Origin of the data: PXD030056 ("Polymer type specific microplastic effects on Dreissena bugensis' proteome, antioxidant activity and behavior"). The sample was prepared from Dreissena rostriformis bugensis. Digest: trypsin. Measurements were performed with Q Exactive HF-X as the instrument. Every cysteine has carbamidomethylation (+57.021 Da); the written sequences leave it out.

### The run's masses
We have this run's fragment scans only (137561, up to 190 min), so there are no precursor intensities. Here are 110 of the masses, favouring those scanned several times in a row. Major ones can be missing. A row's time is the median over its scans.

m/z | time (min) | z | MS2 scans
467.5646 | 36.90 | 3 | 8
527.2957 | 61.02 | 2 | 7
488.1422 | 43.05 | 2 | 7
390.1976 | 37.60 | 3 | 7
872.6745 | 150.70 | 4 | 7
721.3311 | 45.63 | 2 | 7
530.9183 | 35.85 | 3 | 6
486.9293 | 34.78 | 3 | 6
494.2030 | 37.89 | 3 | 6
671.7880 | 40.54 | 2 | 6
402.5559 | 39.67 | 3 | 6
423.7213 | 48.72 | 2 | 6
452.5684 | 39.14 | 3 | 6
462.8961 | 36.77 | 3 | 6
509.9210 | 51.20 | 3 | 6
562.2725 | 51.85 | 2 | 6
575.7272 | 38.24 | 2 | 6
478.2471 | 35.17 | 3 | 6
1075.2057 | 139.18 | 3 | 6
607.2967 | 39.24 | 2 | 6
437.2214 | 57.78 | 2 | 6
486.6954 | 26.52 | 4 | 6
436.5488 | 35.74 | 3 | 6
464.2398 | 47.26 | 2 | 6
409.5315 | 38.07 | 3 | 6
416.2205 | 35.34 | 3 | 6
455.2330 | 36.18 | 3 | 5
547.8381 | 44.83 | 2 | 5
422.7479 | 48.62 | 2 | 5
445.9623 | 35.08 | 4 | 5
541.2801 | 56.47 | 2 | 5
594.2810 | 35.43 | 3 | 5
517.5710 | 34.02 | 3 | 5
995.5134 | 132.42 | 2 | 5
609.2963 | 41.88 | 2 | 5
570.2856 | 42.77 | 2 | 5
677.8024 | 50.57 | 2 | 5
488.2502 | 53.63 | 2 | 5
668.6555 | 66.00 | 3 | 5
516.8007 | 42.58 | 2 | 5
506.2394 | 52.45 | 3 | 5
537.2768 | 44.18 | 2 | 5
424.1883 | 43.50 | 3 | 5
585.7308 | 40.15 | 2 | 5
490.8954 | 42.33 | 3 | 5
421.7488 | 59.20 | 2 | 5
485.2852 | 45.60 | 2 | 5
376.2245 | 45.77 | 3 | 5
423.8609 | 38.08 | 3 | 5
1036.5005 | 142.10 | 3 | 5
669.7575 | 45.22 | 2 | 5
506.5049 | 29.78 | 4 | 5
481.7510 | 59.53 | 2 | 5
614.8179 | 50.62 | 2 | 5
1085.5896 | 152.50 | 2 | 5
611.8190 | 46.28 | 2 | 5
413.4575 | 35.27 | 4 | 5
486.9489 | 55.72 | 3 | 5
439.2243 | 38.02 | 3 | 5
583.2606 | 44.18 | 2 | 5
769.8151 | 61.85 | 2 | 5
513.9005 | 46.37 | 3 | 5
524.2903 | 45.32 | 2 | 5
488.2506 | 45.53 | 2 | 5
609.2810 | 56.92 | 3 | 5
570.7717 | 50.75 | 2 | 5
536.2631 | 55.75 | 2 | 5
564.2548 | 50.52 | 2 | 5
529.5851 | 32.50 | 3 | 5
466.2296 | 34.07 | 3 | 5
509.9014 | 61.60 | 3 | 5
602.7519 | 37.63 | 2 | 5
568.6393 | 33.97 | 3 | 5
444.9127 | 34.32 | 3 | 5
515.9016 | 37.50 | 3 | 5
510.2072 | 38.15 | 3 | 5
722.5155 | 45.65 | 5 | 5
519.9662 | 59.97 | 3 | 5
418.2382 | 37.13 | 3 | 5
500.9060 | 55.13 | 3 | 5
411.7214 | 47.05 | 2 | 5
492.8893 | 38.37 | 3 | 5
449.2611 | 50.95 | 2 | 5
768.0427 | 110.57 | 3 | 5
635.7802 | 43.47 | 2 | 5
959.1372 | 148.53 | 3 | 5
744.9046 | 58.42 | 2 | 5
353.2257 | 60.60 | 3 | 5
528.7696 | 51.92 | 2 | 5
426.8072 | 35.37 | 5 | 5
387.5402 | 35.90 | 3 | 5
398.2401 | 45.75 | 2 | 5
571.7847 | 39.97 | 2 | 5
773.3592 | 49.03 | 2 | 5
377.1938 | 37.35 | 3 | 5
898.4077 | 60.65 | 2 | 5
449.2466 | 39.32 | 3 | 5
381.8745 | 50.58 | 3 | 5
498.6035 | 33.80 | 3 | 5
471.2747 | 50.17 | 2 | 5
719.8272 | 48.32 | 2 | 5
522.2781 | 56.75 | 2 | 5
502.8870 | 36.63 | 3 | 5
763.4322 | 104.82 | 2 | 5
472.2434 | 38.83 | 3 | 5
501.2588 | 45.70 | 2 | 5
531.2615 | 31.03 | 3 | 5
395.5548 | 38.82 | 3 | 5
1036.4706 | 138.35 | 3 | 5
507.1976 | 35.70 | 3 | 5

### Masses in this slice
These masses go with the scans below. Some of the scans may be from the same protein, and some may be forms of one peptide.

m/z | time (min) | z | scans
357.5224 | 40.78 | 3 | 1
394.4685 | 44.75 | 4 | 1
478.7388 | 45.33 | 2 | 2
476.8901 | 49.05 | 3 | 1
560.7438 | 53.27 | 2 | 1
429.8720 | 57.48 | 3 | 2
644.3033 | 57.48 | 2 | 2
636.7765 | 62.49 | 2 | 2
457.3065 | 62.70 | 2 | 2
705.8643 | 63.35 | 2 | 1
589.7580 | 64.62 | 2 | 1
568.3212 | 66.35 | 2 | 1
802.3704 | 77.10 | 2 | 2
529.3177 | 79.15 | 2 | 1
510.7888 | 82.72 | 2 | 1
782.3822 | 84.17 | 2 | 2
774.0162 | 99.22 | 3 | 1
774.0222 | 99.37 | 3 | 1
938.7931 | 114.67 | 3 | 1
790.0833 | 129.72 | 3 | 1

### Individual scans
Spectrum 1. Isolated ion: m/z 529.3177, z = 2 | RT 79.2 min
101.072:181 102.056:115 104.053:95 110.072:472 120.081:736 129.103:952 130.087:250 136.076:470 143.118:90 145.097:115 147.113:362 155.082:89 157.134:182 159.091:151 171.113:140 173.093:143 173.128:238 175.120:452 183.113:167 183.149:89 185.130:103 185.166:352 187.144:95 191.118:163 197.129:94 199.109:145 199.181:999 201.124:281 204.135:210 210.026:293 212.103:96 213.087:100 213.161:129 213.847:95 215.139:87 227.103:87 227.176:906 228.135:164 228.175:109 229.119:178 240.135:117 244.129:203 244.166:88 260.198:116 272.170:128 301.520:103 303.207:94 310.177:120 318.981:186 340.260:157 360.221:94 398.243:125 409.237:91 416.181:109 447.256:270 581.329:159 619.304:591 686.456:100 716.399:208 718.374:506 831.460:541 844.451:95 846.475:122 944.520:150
Peptide: ILLVGDSGVGK [99%]
Protein: Mitochondrial Rho GTPase (DPMN_035665, A0A9D4M9Z5, Dreissena polymorpha)
Peak annotations: a2 at 199.18, y1-H2O at 129.10, b2 at 227.18, y7 at 619.30, y9 at 831.46, y8 at 718.37, y1 at 147.11, y5 at 447.26, y1-NH3 at 130.09, y2 at 204.14, int SGV at 244.13, b3 at 340.26, y3 at 303.21, y4 at 360.22

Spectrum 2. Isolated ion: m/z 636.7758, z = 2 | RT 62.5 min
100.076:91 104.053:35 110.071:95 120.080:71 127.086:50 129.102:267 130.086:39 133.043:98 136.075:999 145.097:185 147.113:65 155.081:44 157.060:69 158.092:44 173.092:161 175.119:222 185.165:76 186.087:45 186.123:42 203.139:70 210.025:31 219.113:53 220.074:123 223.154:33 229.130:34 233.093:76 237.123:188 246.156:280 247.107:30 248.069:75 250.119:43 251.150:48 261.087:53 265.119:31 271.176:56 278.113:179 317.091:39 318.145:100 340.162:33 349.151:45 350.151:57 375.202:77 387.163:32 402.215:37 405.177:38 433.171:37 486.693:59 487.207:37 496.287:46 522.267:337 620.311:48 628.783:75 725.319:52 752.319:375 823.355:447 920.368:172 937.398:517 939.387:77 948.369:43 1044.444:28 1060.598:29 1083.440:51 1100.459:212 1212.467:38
Peptide: ATYNADDFEAR [99%]
Protein: hydroxyacid-oxoacid transhydrogenase (DPMN_072414, A0A9D3Z8I2, Dreissena polymorpha)
Peak annotations: immonium Y at 136.08, y8 at 937.40, y7 at 823.36, y6 at 752.32, y4 at 522.27, y2 at 246.16, y1 at 175.12, y9 at 1100.46, int TY-CO at 237.12, a2 at 145.10, int YN at 278.11, y8-NH3 at 920.37, b2 at 173.09, b3-H2O at 318.15, y3 at 375.20, immonium F at 120.08, y9-NH3 at 1083.44, int NA at 186.09, int YNA at 349.15, y1-NH3 at 158.09, b2-H2O at 155.08, int YN-CO at 250.12, b4-NH3 at 433.17, y2-NH3 at 229.13, int TY at 265.12, int TY-H2O at 247.11

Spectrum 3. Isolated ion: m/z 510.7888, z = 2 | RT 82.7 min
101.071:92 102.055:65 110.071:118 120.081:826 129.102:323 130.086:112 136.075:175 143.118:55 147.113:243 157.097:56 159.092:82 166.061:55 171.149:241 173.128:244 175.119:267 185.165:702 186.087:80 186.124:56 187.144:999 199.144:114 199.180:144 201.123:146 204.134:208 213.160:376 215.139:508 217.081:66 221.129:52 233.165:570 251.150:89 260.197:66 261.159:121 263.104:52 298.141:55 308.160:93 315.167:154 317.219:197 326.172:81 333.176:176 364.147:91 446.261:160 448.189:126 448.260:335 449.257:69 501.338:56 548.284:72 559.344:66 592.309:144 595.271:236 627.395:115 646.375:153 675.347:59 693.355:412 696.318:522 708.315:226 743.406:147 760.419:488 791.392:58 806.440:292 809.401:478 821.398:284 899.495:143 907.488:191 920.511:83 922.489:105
Peptide: TLITGSPFGK [99%]
Protein: Alpha/beta hydrolase fold-3 domain-containing protein (DPMN_011543, A0A9D4N3U6, Dreissena polymorpha)
Peak annotations: a2 at 187.14, immonium F at 120.08, b2 at 215.14, y7 at 693.36, y4 at 448.26, y1-H2O at 129.10, y8 at 806.44, y1 at 147.11, y2 at 204.13, y6 at 592.31, y1-NH3 at 130.09, y7-H2O at 675.35, y2-H2O at 186.12

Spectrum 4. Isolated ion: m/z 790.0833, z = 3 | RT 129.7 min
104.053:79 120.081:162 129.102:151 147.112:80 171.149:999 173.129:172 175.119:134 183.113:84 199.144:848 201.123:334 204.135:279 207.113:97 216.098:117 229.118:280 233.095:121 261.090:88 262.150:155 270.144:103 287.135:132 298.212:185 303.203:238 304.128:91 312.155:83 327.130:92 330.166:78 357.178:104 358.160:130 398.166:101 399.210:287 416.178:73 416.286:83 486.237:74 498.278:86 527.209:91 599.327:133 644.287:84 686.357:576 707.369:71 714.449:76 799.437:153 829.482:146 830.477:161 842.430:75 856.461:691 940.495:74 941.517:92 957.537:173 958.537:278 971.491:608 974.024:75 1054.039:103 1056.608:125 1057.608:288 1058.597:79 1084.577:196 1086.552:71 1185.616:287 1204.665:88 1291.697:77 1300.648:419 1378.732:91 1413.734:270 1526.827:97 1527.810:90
Peptide: VVVEESQALLDTLDGISTVHSR [99%]
Protein: 26S proteasome non-ATPase regulatory subunit 13 (DPMN_040898, A0A9D4CXK3, Dreissena polymorpha)
Peak annotations: a2 at 171.15, b2 at 199.14, y8 at 856.46, y9 at 971.49, y6 at 686.36, y12 at 1300.65, y3 at 399.21, y11 at 1185.62, int VE at 229.12, y13 at 1413.73, y10 at 1084.58, b3 at 298.21, y2 at 262.15, y7 at 799.44, y1 at 175.12, y5 at 599.33, int SQA at 287.14, int VEE at 358.16, int SQ at 216.10, y14 at 1526.83, y4 at 498.28, int LDT-H2O at 312.16, int LDT at 330.17, b8 at 842.43, int ESQA at 416.18, y13++ at 707.37
Probably co-isolated: VTSSFVQDVQAIVGK (2+, m/z 789.43): y1 at 147.11, b2 at 201.12, y2 at 204.14, y3 at 303.20, y4 at 416.29, y7 at 714.45, y8 at 829.48, y9 at 957.54, y10 at 1056.61

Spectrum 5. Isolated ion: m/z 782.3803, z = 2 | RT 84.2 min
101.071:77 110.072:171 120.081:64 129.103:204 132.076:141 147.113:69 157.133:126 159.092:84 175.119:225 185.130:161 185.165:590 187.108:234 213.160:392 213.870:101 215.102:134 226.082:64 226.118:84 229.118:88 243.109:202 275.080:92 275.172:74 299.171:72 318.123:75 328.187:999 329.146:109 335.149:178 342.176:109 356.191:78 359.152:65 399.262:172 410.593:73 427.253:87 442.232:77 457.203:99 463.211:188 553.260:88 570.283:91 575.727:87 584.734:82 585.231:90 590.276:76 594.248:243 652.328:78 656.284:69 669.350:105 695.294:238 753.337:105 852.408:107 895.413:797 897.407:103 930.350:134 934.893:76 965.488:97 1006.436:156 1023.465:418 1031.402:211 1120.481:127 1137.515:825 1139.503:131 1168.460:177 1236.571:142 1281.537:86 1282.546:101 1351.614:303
Peptide: VLDVNQISTMQCR [99%]
Protein: 26S proteasome non-ATPase regulatory subunit 13 (DPMN_040898, A0A9D4CXK3, Dreissena polymorpha)
Peak annotations: b3 at 328.19, y9 at 1137.52, y7 at 895.41, a2 at 185.17, y8 at 1023.47, b2 at 213.16, y11 at 1351.61, y4 at 594.25, y5 at 695.29, int DV-CO at 187.11, y1 at 175.12, int NQ at 243.11, y3 at 463.21, y2 at 335.15, a4 at 399.26, y8-NH3 at 1006.44, y10 at 1236.57, int DV at 215.10, y9-NH3 at 1120.48, int DVN at 329.15, int VNQ at 342.18, b6 at 669.35, int DVNQ at 457.20, int LD at 229.12, b4 at 427.25, b6-NH3 at 652.33, int NQI at 356.19, int LDVN at 442.23, immonium Q at 101.07, y2-NH3 at 318.12
Probably co-isolated: LANCQFDDVLHTNCYSCAR (3+, m/z 782.00): b2 at 185.13, b3 at 299.17, y5 at 656.28, y7 at 930.35, y8 at 1031.40, y9 at 1168.46

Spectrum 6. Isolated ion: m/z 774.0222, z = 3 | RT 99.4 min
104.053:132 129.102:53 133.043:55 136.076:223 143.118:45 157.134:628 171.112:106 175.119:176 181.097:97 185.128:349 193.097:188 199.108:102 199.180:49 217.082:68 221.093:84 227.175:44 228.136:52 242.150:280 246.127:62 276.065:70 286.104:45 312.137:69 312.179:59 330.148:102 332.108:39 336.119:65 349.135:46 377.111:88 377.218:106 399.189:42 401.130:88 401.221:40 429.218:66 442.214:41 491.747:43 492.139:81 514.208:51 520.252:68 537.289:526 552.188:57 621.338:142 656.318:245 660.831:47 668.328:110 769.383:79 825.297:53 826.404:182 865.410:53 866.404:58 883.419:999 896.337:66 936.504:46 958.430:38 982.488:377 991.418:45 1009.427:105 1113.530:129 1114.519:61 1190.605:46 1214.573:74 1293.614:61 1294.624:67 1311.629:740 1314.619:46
Peptide: ALGYDTDCIPTMVGGTMPQHR [99%]
Protein: hydroxyacid-oxoacid transhydrogenase (DPMN_072414, A0A9D3Z8I2, Dreissena polymorpha)
Peak annotations: y8 at 883.42, y12 at 1311.63, a2 at 157.13, y4 at 537.29, y9 at 982.49, b2 at 185.13, b3 at 242.15, y12++ at 656.32, immonium Y at 136.08, int GY-CO at 193.10, y7 at 826.40, y1 at 175.12, immonium M at 104.05, y10 at 1113.53, y5 at 668.33, int LG at 171.11, b9 at 1009.43, int PT at 199.11, int PTM at 330.15, int PT-H2O at 181.10, int TDC at 377.11, int GY at 221.09, int DTDC at 492.14, y6 at 769.38, y11 at 1214.57, int DC at 276.07, int PTM-H2O at 312.14, int DT at 217.08, y12-H2O isotope at 1294.62, int PTMV at 429.22, b8 at 896.34, int GYD at 336.12, y12-H2O at 1293.61, y2 at 312.18, immonium C(cam) at 133.04, y8-H2O at 865.41, int LG-CO at 143.12, b9-H2O at 991.42, y9++ at 491.75, y8++ at 442.21, int DTD at 332.11, y17++ at 958.43

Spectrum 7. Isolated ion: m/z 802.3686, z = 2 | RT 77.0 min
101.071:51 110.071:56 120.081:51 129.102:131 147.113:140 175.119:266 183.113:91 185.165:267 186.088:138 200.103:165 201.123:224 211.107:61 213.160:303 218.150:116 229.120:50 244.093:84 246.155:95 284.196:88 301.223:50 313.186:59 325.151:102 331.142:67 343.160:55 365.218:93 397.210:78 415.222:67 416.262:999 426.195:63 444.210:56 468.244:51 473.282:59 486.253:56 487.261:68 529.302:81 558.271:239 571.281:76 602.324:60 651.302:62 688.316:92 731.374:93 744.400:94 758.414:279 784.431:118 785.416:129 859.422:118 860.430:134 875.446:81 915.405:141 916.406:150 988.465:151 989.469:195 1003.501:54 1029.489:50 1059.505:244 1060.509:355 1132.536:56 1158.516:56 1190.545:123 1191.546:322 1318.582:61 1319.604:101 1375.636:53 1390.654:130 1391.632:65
Peptide: unknown

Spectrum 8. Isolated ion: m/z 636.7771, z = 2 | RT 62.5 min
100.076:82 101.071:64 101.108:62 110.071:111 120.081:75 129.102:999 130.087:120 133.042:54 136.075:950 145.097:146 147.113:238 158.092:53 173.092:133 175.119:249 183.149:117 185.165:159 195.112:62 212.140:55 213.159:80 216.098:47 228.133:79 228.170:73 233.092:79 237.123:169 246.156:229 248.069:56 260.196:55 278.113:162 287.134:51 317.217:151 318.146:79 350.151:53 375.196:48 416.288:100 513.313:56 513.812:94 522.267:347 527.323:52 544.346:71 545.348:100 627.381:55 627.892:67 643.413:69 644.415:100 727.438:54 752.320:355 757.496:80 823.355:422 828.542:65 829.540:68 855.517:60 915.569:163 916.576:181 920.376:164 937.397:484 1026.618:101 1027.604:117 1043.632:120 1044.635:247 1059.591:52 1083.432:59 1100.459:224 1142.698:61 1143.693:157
The same precursor as scan 2 and at about the same time. The peaks in common include scan 2's y1, y2, y3, y4, y6, y7, y8 and y9.
Peptide: ATYNADDFEAR [99%]
Protein: hydroxyacid-oxoacid transhydrogenase (DPMN_072414, A0A9D3Z8I2, Dreissena polymorpha)
Peak annotations: immonium Y at 136.08, y8 at 937.40, y7 at 823.36, y6 at 752.32, y4 at 522.27, y1 at 175.12, y2 at 246.16, y9 at 1100.46, y8-NH3 at 920.38, int YN at 278.11, a2 at 145.10, b2 at 173.09, b3-H2O at 318.15, immonium F at 120.08, y9-NH3 at 1083.43, y1-NH3 at 158.09, y3 at 375.20
Probably co-isolated: KVQSALVQVGLK (2+, m/z 635.40): y1 at 147.11, b2 at 228.17, y2 at 260.20, y3 at 317.22, y4 at 416.29, y5 at 544.35, b6 at 627.38, y6 at 643.41

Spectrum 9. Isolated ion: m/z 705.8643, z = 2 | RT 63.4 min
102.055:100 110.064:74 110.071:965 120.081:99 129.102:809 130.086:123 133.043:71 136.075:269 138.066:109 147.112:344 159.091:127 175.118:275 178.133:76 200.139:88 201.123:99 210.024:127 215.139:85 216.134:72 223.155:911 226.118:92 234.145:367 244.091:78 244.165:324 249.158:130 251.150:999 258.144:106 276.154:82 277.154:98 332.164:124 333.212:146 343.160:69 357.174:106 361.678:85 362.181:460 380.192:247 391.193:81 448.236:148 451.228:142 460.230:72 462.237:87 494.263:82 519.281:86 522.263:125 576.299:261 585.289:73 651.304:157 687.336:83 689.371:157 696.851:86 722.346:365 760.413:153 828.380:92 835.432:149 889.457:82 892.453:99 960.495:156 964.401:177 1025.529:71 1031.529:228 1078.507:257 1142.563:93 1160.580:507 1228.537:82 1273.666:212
Peptide: HLEAAEALGADVSK [99%]
Protein: hydroxyacid-oxoacid transhydrogenase (DPMN_072414, A0A9D3Z8I2, Dreissena polymorpha)
Peak annotations: b2 at 251.15, immonium H at 110.07, a2 at 223.16, y1-H2O at 129.10, y12 at 1160.58, b3-H2O at 362.18, y2 at 234.15, b7 at 722.35, y1 at 147.11, y6 at 576.30, b11 at 1078.51, b3 at 380.19, y11 at 1031.53, y13 at 1273.67, y7 at 689.37, b6 at 651.30, y10 at 960.50, y8 at 760.41, b8 at 835.43, y4 at 448.24, y3 at 333.21, b4 at 451.23, b5 at 522.26, y1-NH3 at 130.09, int LGAD at 357.17, immonium E at 102.06, b9 at 892.45, y12-H2O at 1142.56, prec-H2O++ at 696.85, y5 at 519.28, b7++ at 361.68, y9 at 889.46, int GAD at 244.09, y2-H2O at 216.13, int AAEA at 343.16

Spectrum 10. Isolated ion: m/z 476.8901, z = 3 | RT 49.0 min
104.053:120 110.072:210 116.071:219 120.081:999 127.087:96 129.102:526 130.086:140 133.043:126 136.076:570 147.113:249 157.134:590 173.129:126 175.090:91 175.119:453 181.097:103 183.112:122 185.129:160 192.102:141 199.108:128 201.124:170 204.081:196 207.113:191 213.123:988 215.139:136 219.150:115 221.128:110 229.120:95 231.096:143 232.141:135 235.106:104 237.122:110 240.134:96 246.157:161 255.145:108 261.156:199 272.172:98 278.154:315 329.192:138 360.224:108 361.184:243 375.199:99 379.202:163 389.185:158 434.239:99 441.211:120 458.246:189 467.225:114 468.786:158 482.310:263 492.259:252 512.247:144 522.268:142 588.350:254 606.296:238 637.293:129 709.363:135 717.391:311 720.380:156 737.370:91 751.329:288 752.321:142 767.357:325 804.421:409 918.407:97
Against scan 8, the neutral mass is about 156.11 Da heavier. Recurring here: scan 8's y1, y2, y3, y4 and y6. Moved by the same mass: scan 8's b2 to 329.19 (b3 here).
Peptide: RATYNADDFEAR [99%]
Protein: hydroxyacid-oxoacid transhydrogenase (DPMN_072414, A0A9D3Z8I2, Dreissena polymorpha)
Peak annotations: immonium F at 120.08, immonium Y at 136.08, y1 at 175.12, b4 at 492.26, b5 at 606.30, y2 at 246.16, y4 at 522.27, y6 at 752.32, b3 at 329.19, y5 at 637.29, y3 at 375.20

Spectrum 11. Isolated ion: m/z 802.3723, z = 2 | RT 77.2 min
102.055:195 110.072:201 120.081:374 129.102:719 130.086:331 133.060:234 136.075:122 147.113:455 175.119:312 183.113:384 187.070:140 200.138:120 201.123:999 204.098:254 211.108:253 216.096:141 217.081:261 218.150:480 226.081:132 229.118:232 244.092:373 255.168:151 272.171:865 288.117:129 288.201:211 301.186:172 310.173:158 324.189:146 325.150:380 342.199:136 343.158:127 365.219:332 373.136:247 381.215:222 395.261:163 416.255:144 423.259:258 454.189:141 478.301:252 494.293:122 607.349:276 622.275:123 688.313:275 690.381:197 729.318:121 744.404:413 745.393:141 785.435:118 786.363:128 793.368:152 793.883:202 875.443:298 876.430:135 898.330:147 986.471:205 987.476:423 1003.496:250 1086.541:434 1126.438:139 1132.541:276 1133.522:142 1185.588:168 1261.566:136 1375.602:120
Peptide: none found

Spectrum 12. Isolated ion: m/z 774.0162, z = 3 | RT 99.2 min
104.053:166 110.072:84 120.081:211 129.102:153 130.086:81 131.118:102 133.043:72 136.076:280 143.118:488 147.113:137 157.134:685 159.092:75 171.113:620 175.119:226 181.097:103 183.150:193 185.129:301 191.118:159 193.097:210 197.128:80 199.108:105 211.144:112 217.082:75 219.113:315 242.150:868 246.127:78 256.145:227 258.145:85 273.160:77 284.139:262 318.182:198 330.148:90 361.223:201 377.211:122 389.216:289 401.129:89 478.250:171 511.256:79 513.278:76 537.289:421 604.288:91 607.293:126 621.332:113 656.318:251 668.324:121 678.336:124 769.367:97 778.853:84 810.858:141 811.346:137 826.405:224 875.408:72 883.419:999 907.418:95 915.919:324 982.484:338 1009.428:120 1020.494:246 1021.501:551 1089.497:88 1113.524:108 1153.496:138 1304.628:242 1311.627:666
Same precursor as scan 6 and at about the same time. Recurring here: scan 6's y5, y6, y7, y8, y9, y10, y12 and y12++.
Peptide: ALGYDTDCIPTMVGGTMPQHR [90%]
Protein: hydroxyacid-oxoacid transhydrogenase (DPMN_072414, A0A9D3Z8I2, Dreissena polymorpha)
Peak annotations: y8 at 883.42, b3 at 242.15, a2 at 157.13, y12 at 1311.63, int LG at 171.11, int LG-CO at 143.12, y4 at 537.29, y9 at 982.48, b2 at 185.13, immonium Y at 136.08, y12++ at 656.32, y1 at 175.12, y7 at 826.41, int IP-CO at 183.15, immonium M at 104.05, y5 at 668.32, b9 at 1009.43, int IP at 211.14, y10 at 1113.52, int PT at 199.11, int PT-H2O at 181.10, y6 at 769.37, int PTM at 330.15, immonium H at 110.07, int DT at 217.08, immonium C(cam) at 133.04

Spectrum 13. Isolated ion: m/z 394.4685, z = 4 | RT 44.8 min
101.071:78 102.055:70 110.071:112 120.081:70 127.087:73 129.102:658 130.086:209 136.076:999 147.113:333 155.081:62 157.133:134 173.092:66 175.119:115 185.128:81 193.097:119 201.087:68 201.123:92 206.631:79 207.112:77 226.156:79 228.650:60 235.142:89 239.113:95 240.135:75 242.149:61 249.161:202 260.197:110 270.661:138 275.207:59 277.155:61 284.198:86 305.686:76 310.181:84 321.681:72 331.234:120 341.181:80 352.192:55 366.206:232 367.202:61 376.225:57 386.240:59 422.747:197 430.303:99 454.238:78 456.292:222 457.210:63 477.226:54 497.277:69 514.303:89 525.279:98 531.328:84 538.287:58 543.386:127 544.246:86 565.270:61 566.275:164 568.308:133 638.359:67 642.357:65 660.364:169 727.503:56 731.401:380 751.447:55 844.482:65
Peptide: PKDVGAYLAEQQKK [99%]
Protein: 26S proteasome non-ATPase regulatory subunit 13 (DPMN_040898, A0A9D4CXK3, Dreissena polymorpha)
Peak annotations: immonium Y at 136.08, y1-H2O at 129.10, y6 at 731.40, y1 at 147.11, y6++ at 366.21, y1-NH3 at 130.09, int YL-CO at 249.16, y7++ at 422.75, y5 at 660.36, int LA-CO at 157.13, b6 at 568.31, y4-NH3 at 514.30, y4 at 531.33, int LA at 185.13, b3 at 341.18, b2 at 226.16, immonium Q at 101.07, b5-H2O++ at 240.14, y5-H2O++ at 321.68, immonium E at 102.06, b5 at 497.28, int AE at 201.09, int AE-CO at 173.09, y5-H2O at 642.36, y7 at 844.48, int YL at 277.16, y2 at 275.21, y3-NH3 at 386.24
Probably co-isolated: SKTHAILVALK (3+, m/z 394.25): y2 at 260.20, y3 at 331.23, y4 at 430.30, b4 at 454.24, b5 at 525.28, y5 at 543.39, b6 at 638.36, y7 at 727.50, b7 at 751.45

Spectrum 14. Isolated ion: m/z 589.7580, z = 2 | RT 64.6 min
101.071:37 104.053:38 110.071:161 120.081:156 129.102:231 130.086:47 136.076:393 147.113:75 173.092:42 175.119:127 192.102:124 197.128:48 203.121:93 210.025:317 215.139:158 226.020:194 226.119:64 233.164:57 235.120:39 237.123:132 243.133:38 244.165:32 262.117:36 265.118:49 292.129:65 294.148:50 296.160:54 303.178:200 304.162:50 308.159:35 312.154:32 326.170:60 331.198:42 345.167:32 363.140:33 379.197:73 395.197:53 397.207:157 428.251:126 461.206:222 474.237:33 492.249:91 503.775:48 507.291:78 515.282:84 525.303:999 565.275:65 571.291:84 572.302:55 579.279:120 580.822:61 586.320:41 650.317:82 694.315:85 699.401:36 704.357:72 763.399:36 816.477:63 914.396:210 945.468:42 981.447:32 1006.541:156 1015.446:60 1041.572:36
Peptide: YTGYEFDQR [99%]
Protein: Uncharacterized protein (DPMN_109566, A0A9D4KAT4, Dreissena polymorpha)
Peak annotations: immonium Y at 136.08, y7 at 914.40, y2 at 303.18, immonium F at 120.08, a2 at 237.12, y1 at 175.12, y5 at 694.32, y4 at 565.28, y8 at 1015.45, a3 at 294.15, b2 at 265.12, immonium Q at 101.07

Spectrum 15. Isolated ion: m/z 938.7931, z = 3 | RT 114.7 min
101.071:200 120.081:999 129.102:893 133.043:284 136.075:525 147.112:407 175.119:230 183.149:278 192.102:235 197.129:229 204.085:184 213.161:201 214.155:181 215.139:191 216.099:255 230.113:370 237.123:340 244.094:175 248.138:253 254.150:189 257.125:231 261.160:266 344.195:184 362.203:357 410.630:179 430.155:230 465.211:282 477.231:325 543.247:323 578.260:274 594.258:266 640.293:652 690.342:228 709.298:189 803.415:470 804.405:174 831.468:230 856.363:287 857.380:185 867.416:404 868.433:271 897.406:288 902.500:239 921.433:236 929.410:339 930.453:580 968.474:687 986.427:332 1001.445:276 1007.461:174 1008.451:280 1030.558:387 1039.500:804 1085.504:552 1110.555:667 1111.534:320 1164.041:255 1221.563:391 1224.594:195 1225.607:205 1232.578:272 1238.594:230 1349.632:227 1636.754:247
Peptide: unassigned

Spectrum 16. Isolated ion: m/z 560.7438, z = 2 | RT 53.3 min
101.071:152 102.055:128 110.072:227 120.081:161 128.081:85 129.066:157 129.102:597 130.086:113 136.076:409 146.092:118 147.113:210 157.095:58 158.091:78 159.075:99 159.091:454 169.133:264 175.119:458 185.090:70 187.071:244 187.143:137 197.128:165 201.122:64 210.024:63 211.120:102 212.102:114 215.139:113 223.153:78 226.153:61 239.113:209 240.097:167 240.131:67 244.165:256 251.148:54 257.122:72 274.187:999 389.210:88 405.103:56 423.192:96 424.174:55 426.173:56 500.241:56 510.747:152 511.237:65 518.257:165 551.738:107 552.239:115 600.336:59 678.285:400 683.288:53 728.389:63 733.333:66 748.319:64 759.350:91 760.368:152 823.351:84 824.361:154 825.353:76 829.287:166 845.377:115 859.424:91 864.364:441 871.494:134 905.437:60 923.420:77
Peptide: QQWCEDVR [99%]
Protein: 26S proteasome non-ATPase regulatory subunit 13 (DPMN_040898, A0A9D4CXK3, Dreissena polymorpha)
Peak annotations: y2 at 274.19, y1 at 175.12, immonium W at 159.09, y6 at 864.36, y5 at 678.29, b2-H2O at 239.11, b2-NH3 at 240.10, b6-H2O at 829.29, y4 at 518.26, a1 at 101.07, immonium E at 102.06, prec-NH3++ at 552.24, prec-H2O++ at 551.74, y3 at 389.21, y1-NH3 at 158.09, b2 at 257.12, b3-NH3 at 426.17, y4-H2O at 500.24, int CED at 405.10, y6-NH3++ at 424.17

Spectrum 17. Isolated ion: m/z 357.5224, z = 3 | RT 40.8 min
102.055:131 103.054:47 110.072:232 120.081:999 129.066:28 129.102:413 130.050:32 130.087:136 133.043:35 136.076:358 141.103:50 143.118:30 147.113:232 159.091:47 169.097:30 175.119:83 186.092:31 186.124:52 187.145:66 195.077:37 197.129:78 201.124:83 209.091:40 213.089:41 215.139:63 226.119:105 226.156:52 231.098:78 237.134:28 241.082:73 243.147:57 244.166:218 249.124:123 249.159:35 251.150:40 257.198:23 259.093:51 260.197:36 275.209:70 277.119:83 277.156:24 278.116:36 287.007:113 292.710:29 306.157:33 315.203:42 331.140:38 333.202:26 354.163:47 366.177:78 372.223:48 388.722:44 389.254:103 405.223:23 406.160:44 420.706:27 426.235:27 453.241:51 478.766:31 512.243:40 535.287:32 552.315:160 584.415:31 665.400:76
Peptide: FEELYNKK [99%]
Protein: 26S proteasome non-ATPase regulatory subunit 13 (DPMN_040898, A0A9D4CXK3, Dreissena polymorpha)
Peak annotations: immonium F at 120.08, y1-H2O at 129.10, immonium Y at 136.08, y1 at 147.11, y4 at 552.32, y1-NH3 at 130.09, immonium E at 102.06, a2 at 249.12, y3 at 389.25, b2 at 277.12, int EE-CO at 231.10, y5 at 665.40, int EE-H2O at 241.08, y2 at 275.21, int NK at 243.15, y7-H2O++ at 453.24, int EE at 259.09, y3-NH3 at 372.22, b3 at 406.16, y6-H2O++ at 388.72, int YN at 278.12, int LY-CO at 249.16, y4-NH3 at 535.29, y5++ at 333.20, int LY at 277.16, y2-H2O at 257.20

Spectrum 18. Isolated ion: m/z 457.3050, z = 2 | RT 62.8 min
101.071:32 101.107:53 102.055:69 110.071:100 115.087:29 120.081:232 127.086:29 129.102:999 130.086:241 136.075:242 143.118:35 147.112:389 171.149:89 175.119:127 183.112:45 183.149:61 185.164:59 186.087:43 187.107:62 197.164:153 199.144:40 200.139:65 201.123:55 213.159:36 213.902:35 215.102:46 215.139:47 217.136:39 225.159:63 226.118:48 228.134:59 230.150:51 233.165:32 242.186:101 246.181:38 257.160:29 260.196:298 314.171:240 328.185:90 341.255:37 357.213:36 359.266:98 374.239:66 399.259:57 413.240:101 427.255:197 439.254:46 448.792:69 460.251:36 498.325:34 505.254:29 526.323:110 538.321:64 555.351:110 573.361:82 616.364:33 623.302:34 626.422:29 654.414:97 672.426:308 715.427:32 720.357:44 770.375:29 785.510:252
Peptide: KLVDVVLK [90%]
Protein: Alpha/beta hydrolase fold-3 domain-containing protein (DPMN_011543, A0A9D4N3U6, Dreissena polymorpha)
Peak annotations: y1-H2O at 129.10, y1 at 147.11, y6 at 672.43, y2 at 260.20, y7 at 785.51, y1-NH3 at 130.09, int VDV at 314.17, int LVDV at 427.26, b5 at 555.35, int VDVV at 413.24, b2 at 242.19, y3 at 359.27, b6 at 654.41, int LVD at 328.19, y5 at 573.36, prec-NH3++ at 448.79, b5-NH3 at 538.32, b2-NH3 at 225.16, a1 at 101.11, b4-NH3 at 439.25, b3 at 341.26, a6 at 626.42

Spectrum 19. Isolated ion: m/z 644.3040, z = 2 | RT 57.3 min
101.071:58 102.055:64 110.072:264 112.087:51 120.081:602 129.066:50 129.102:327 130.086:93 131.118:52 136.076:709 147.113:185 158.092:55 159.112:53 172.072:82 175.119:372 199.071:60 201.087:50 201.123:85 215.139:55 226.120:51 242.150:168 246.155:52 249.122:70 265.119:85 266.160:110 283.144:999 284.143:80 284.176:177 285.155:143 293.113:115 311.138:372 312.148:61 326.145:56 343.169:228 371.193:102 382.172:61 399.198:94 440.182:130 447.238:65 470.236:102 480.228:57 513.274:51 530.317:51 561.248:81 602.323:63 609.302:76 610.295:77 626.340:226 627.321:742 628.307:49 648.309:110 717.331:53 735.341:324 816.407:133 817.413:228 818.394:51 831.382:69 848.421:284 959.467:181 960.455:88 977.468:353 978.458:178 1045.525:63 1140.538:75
Peptide: FYELSSNYHK [99%]
Protein: 26S proteasome non-ATPase regulatory subunit 13 (DPMN_040898, A0A9D4CXK3, Dreissena polymorpha)
Peak annotations: a2 at 283.14, immonium Y at 136.08, immonium F at 120.08, b2 at 311.14, y8 at 977.47, y1-H2O at 129.10, y6 at 735.34, y7 at 848.42, immonium H at 110.07, y1 at 147.11, y8-H2O at 959.47, y2 at 284.18, b3 at 440.18, int YE at 293.11, y5 at 648.31, y2-H2O at 266.16, y1-NH3 at 130.09, y8-NH3 at 960.46, int YE-CO at 265.12, int LS at 201.12, y9 at 1140.54, y3 at 447.24, immonium E at 102.06, y8-H2O++ at 480.23, y6-H2O at 717.33

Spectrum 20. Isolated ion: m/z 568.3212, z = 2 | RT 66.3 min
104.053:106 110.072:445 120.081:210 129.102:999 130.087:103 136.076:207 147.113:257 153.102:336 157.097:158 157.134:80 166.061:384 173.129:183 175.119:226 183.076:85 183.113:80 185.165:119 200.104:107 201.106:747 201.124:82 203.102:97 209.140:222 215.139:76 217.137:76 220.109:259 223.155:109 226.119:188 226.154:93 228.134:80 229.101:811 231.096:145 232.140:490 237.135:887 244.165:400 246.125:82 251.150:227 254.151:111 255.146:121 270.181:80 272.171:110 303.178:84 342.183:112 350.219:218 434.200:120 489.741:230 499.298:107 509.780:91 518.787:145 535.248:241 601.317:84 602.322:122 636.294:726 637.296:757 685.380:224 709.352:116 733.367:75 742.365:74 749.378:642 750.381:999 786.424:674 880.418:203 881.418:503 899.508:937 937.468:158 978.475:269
Peptide: VHLTWVQPR [99%]
Protein: 26S proteasome non-ATPase regulatory subunit 13 (DPMN_040898, A0A9D4CXK3, Dreissena polymorpha)
Peak annotations: y7 at 899.51, b2 at 237.14, y6 at 786.42, immonium H at 110.07, y1 at 175.12, y5 at 685.38, a2 at 209.14, b3 at 350.22, y8++ at 518.79, y2-NH3 at 255.15, y2 at 272.17, y4 at 499.30, y8-H2O++ at 509.78
Probably co-isolated: GVPMITTSDGR (2+, m/z 567.28): b2 at 157.10, y2 at 232.14, b3 at 254.15, y4 at 434.20, y5 at 535.25, y6 at 636.29, y7 at 749.38, y8 at 880.42

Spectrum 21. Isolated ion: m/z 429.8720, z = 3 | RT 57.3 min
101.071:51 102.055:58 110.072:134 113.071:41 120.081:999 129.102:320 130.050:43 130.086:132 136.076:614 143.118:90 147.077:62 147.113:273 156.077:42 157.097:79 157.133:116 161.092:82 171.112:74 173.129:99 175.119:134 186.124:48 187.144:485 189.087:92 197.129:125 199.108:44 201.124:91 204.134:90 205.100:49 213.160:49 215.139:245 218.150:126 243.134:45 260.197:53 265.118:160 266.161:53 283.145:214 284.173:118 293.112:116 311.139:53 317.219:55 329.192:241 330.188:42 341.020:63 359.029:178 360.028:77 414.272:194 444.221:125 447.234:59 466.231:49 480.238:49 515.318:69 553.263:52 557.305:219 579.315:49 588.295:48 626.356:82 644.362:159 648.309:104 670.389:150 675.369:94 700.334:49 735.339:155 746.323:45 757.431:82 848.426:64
Same neutral mass as scan 19, in a different charge state and at about the same time. Recurring here: that scan's b2, y1, y2, y3, y5, y6 and y7.
Peptide: FYELSSNYHK [99%]
Protein: 26S proteasome non-ATPase regulatory subunit 13 (DPMN_040898, A0A9D4CXK3, Dreissena polymorpha)
Peak annotations: immonium F at 120.08, immonium Y at 136.08, y1-H2O at 129.10, y1 at 147.11, a2 at 283.15, y6 at 735.34, immonium H at 110.07, y1-NH3 at 130.09, y2 at 284.17, y5 at 648.31, y7 at 848.43, y3 at 447.23, immonium E at 102.06, b2 at 311.14, y2-H2O at 266.16, b4 at 553.26

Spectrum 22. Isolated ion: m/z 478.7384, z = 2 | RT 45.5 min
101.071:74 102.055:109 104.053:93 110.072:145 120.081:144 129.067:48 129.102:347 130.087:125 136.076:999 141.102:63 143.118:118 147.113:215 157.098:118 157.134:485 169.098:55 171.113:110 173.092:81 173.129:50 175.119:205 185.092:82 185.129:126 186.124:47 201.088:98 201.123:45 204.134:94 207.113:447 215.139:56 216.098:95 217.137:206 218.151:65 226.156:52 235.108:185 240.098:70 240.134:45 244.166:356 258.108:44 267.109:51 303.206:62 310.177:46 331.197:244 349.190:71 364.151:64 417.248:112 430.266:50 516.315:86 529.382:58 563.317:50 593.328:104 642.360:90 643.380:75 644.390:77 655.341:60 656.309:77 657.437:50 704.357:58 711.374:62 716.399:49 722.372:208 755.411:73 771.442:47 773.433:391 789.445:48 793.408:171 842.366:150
Peptide: no confident match

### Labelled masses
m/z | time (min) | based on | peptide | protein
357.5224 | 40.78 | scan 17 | FEELYNKK | 26S proteasome non-ATPase regulatory subunit 13 (A0A9D4CXK3)
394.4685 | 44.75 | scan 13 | PKDVGAYLAEQQKK | 26S proteasome non-ATPase regulatory subunit 13 (A0A9D4CXK3)
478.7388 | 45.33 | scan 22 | unknown | -
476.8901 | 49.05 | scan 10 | RATYNADDFEAR | hydroxyacid-oxoacid transhydrogenase (A0A9D3Z8I2)
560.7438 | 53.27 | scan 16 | QQWCEDVR | 26S proteasome non-ATPase regulatory subunit 13 (A0A9D4CXK3)
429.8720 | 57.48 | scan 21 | FYELSSNYHK | 26S proteasome non-ATPase regulatory subunit 13 (A0A9D4CXK3)
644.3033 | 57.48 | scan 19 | FYELSSNYHK | 26S proteasome non-ATPase regulatory subunit 13 (A0A9D4CXK3)
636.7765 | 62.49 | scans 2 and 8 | ATYNADDFEAR | hydroxyacid-oxoacid transhydrogenase (A0A9D3Z8I2)
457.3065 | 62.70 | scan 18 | KLVDVVLK | Alpha/beta hydrolase fold-3 domain-containing protein (A0A9D4N3U6)
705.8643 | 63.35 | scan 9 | HLEAAEALGADVSK | hydroxyacid-oxoacid transhydrogenase (A0A9D3Z8I2)
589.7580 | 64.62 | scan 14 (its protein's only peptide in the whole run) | YTGYEFDQR | Uncharacterized protein (A0A9D4KAT4) (rests on one peptide)
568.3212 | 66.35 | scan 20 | VHLTWVQPR | 26S proteasome non-ATPase regulatory subunit 13 (A0A9D4CXK3)
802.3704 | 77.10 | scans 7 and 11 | unknown | -
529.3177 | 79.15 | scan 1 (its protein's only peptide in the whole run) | ILLVGDSGVGK | Mitochondrial Rho GTPase (A0A9D4M9Z5) (rests on one peptide)
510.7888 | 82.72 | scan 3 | TLITGSPFGK | Alpha/beta hydrolase fold-3 domain-containing protein (A0A9D4N3U6)
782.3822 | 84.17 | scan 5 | VLDVNQISTMQCR | 26S proteasome non-ATPase regulatory subunit 13 (A0A9D4CXK3)
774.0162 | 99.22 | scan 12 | ALGYDTDCIPTMVGGTMPQHR | hydroxyacid-oxoacid transhydrogenase (A0A9D3Z8I2)
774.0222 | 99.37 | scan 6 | ALGYDTDCIPTMVGGTMPQHR | hydroxyacid-oxoacid transhydrogenase (A0A9D3Z8I2)
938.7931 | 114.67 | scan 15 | unknown | -
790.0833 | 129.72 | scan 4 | VVVEESQALLDTLDGISTVHSR | 26S proteasome non-ATPase regulatory subunit 13 (A0A9D4CXK3)

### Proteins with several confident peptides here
- Scans 2, 6, 8, 9, 10 and 12: 4 peptides of hydroxyacid-oxoacid transhydrogenase (DPMN_072414, A0A9D3Z8I2, Dreissena polymorpha). These scans cover residues 295-306, 379-392 and 421-441 of its 466 residues.
- Scans 3 and 18: 2 peptides of Alpha/beta hydrolase fold-3 domain-containing protein (DPMN_011543, A0A9D4N3U6, Dreissena polymorpha). These scans cover residues 106-123 of its 451 residues.
- Scans 4, 5, 13, 16, 17, 19, 20 and 21: 7 peptides of 26S proteasome non-ATPase regulatory subunit 13 (DPMN_040898, A0A9D4CXK3, Dreissena polymorpha). These scans cover residues 2-15, 27-34, 135-166, 333-354 and 356-363 of its 378 residues.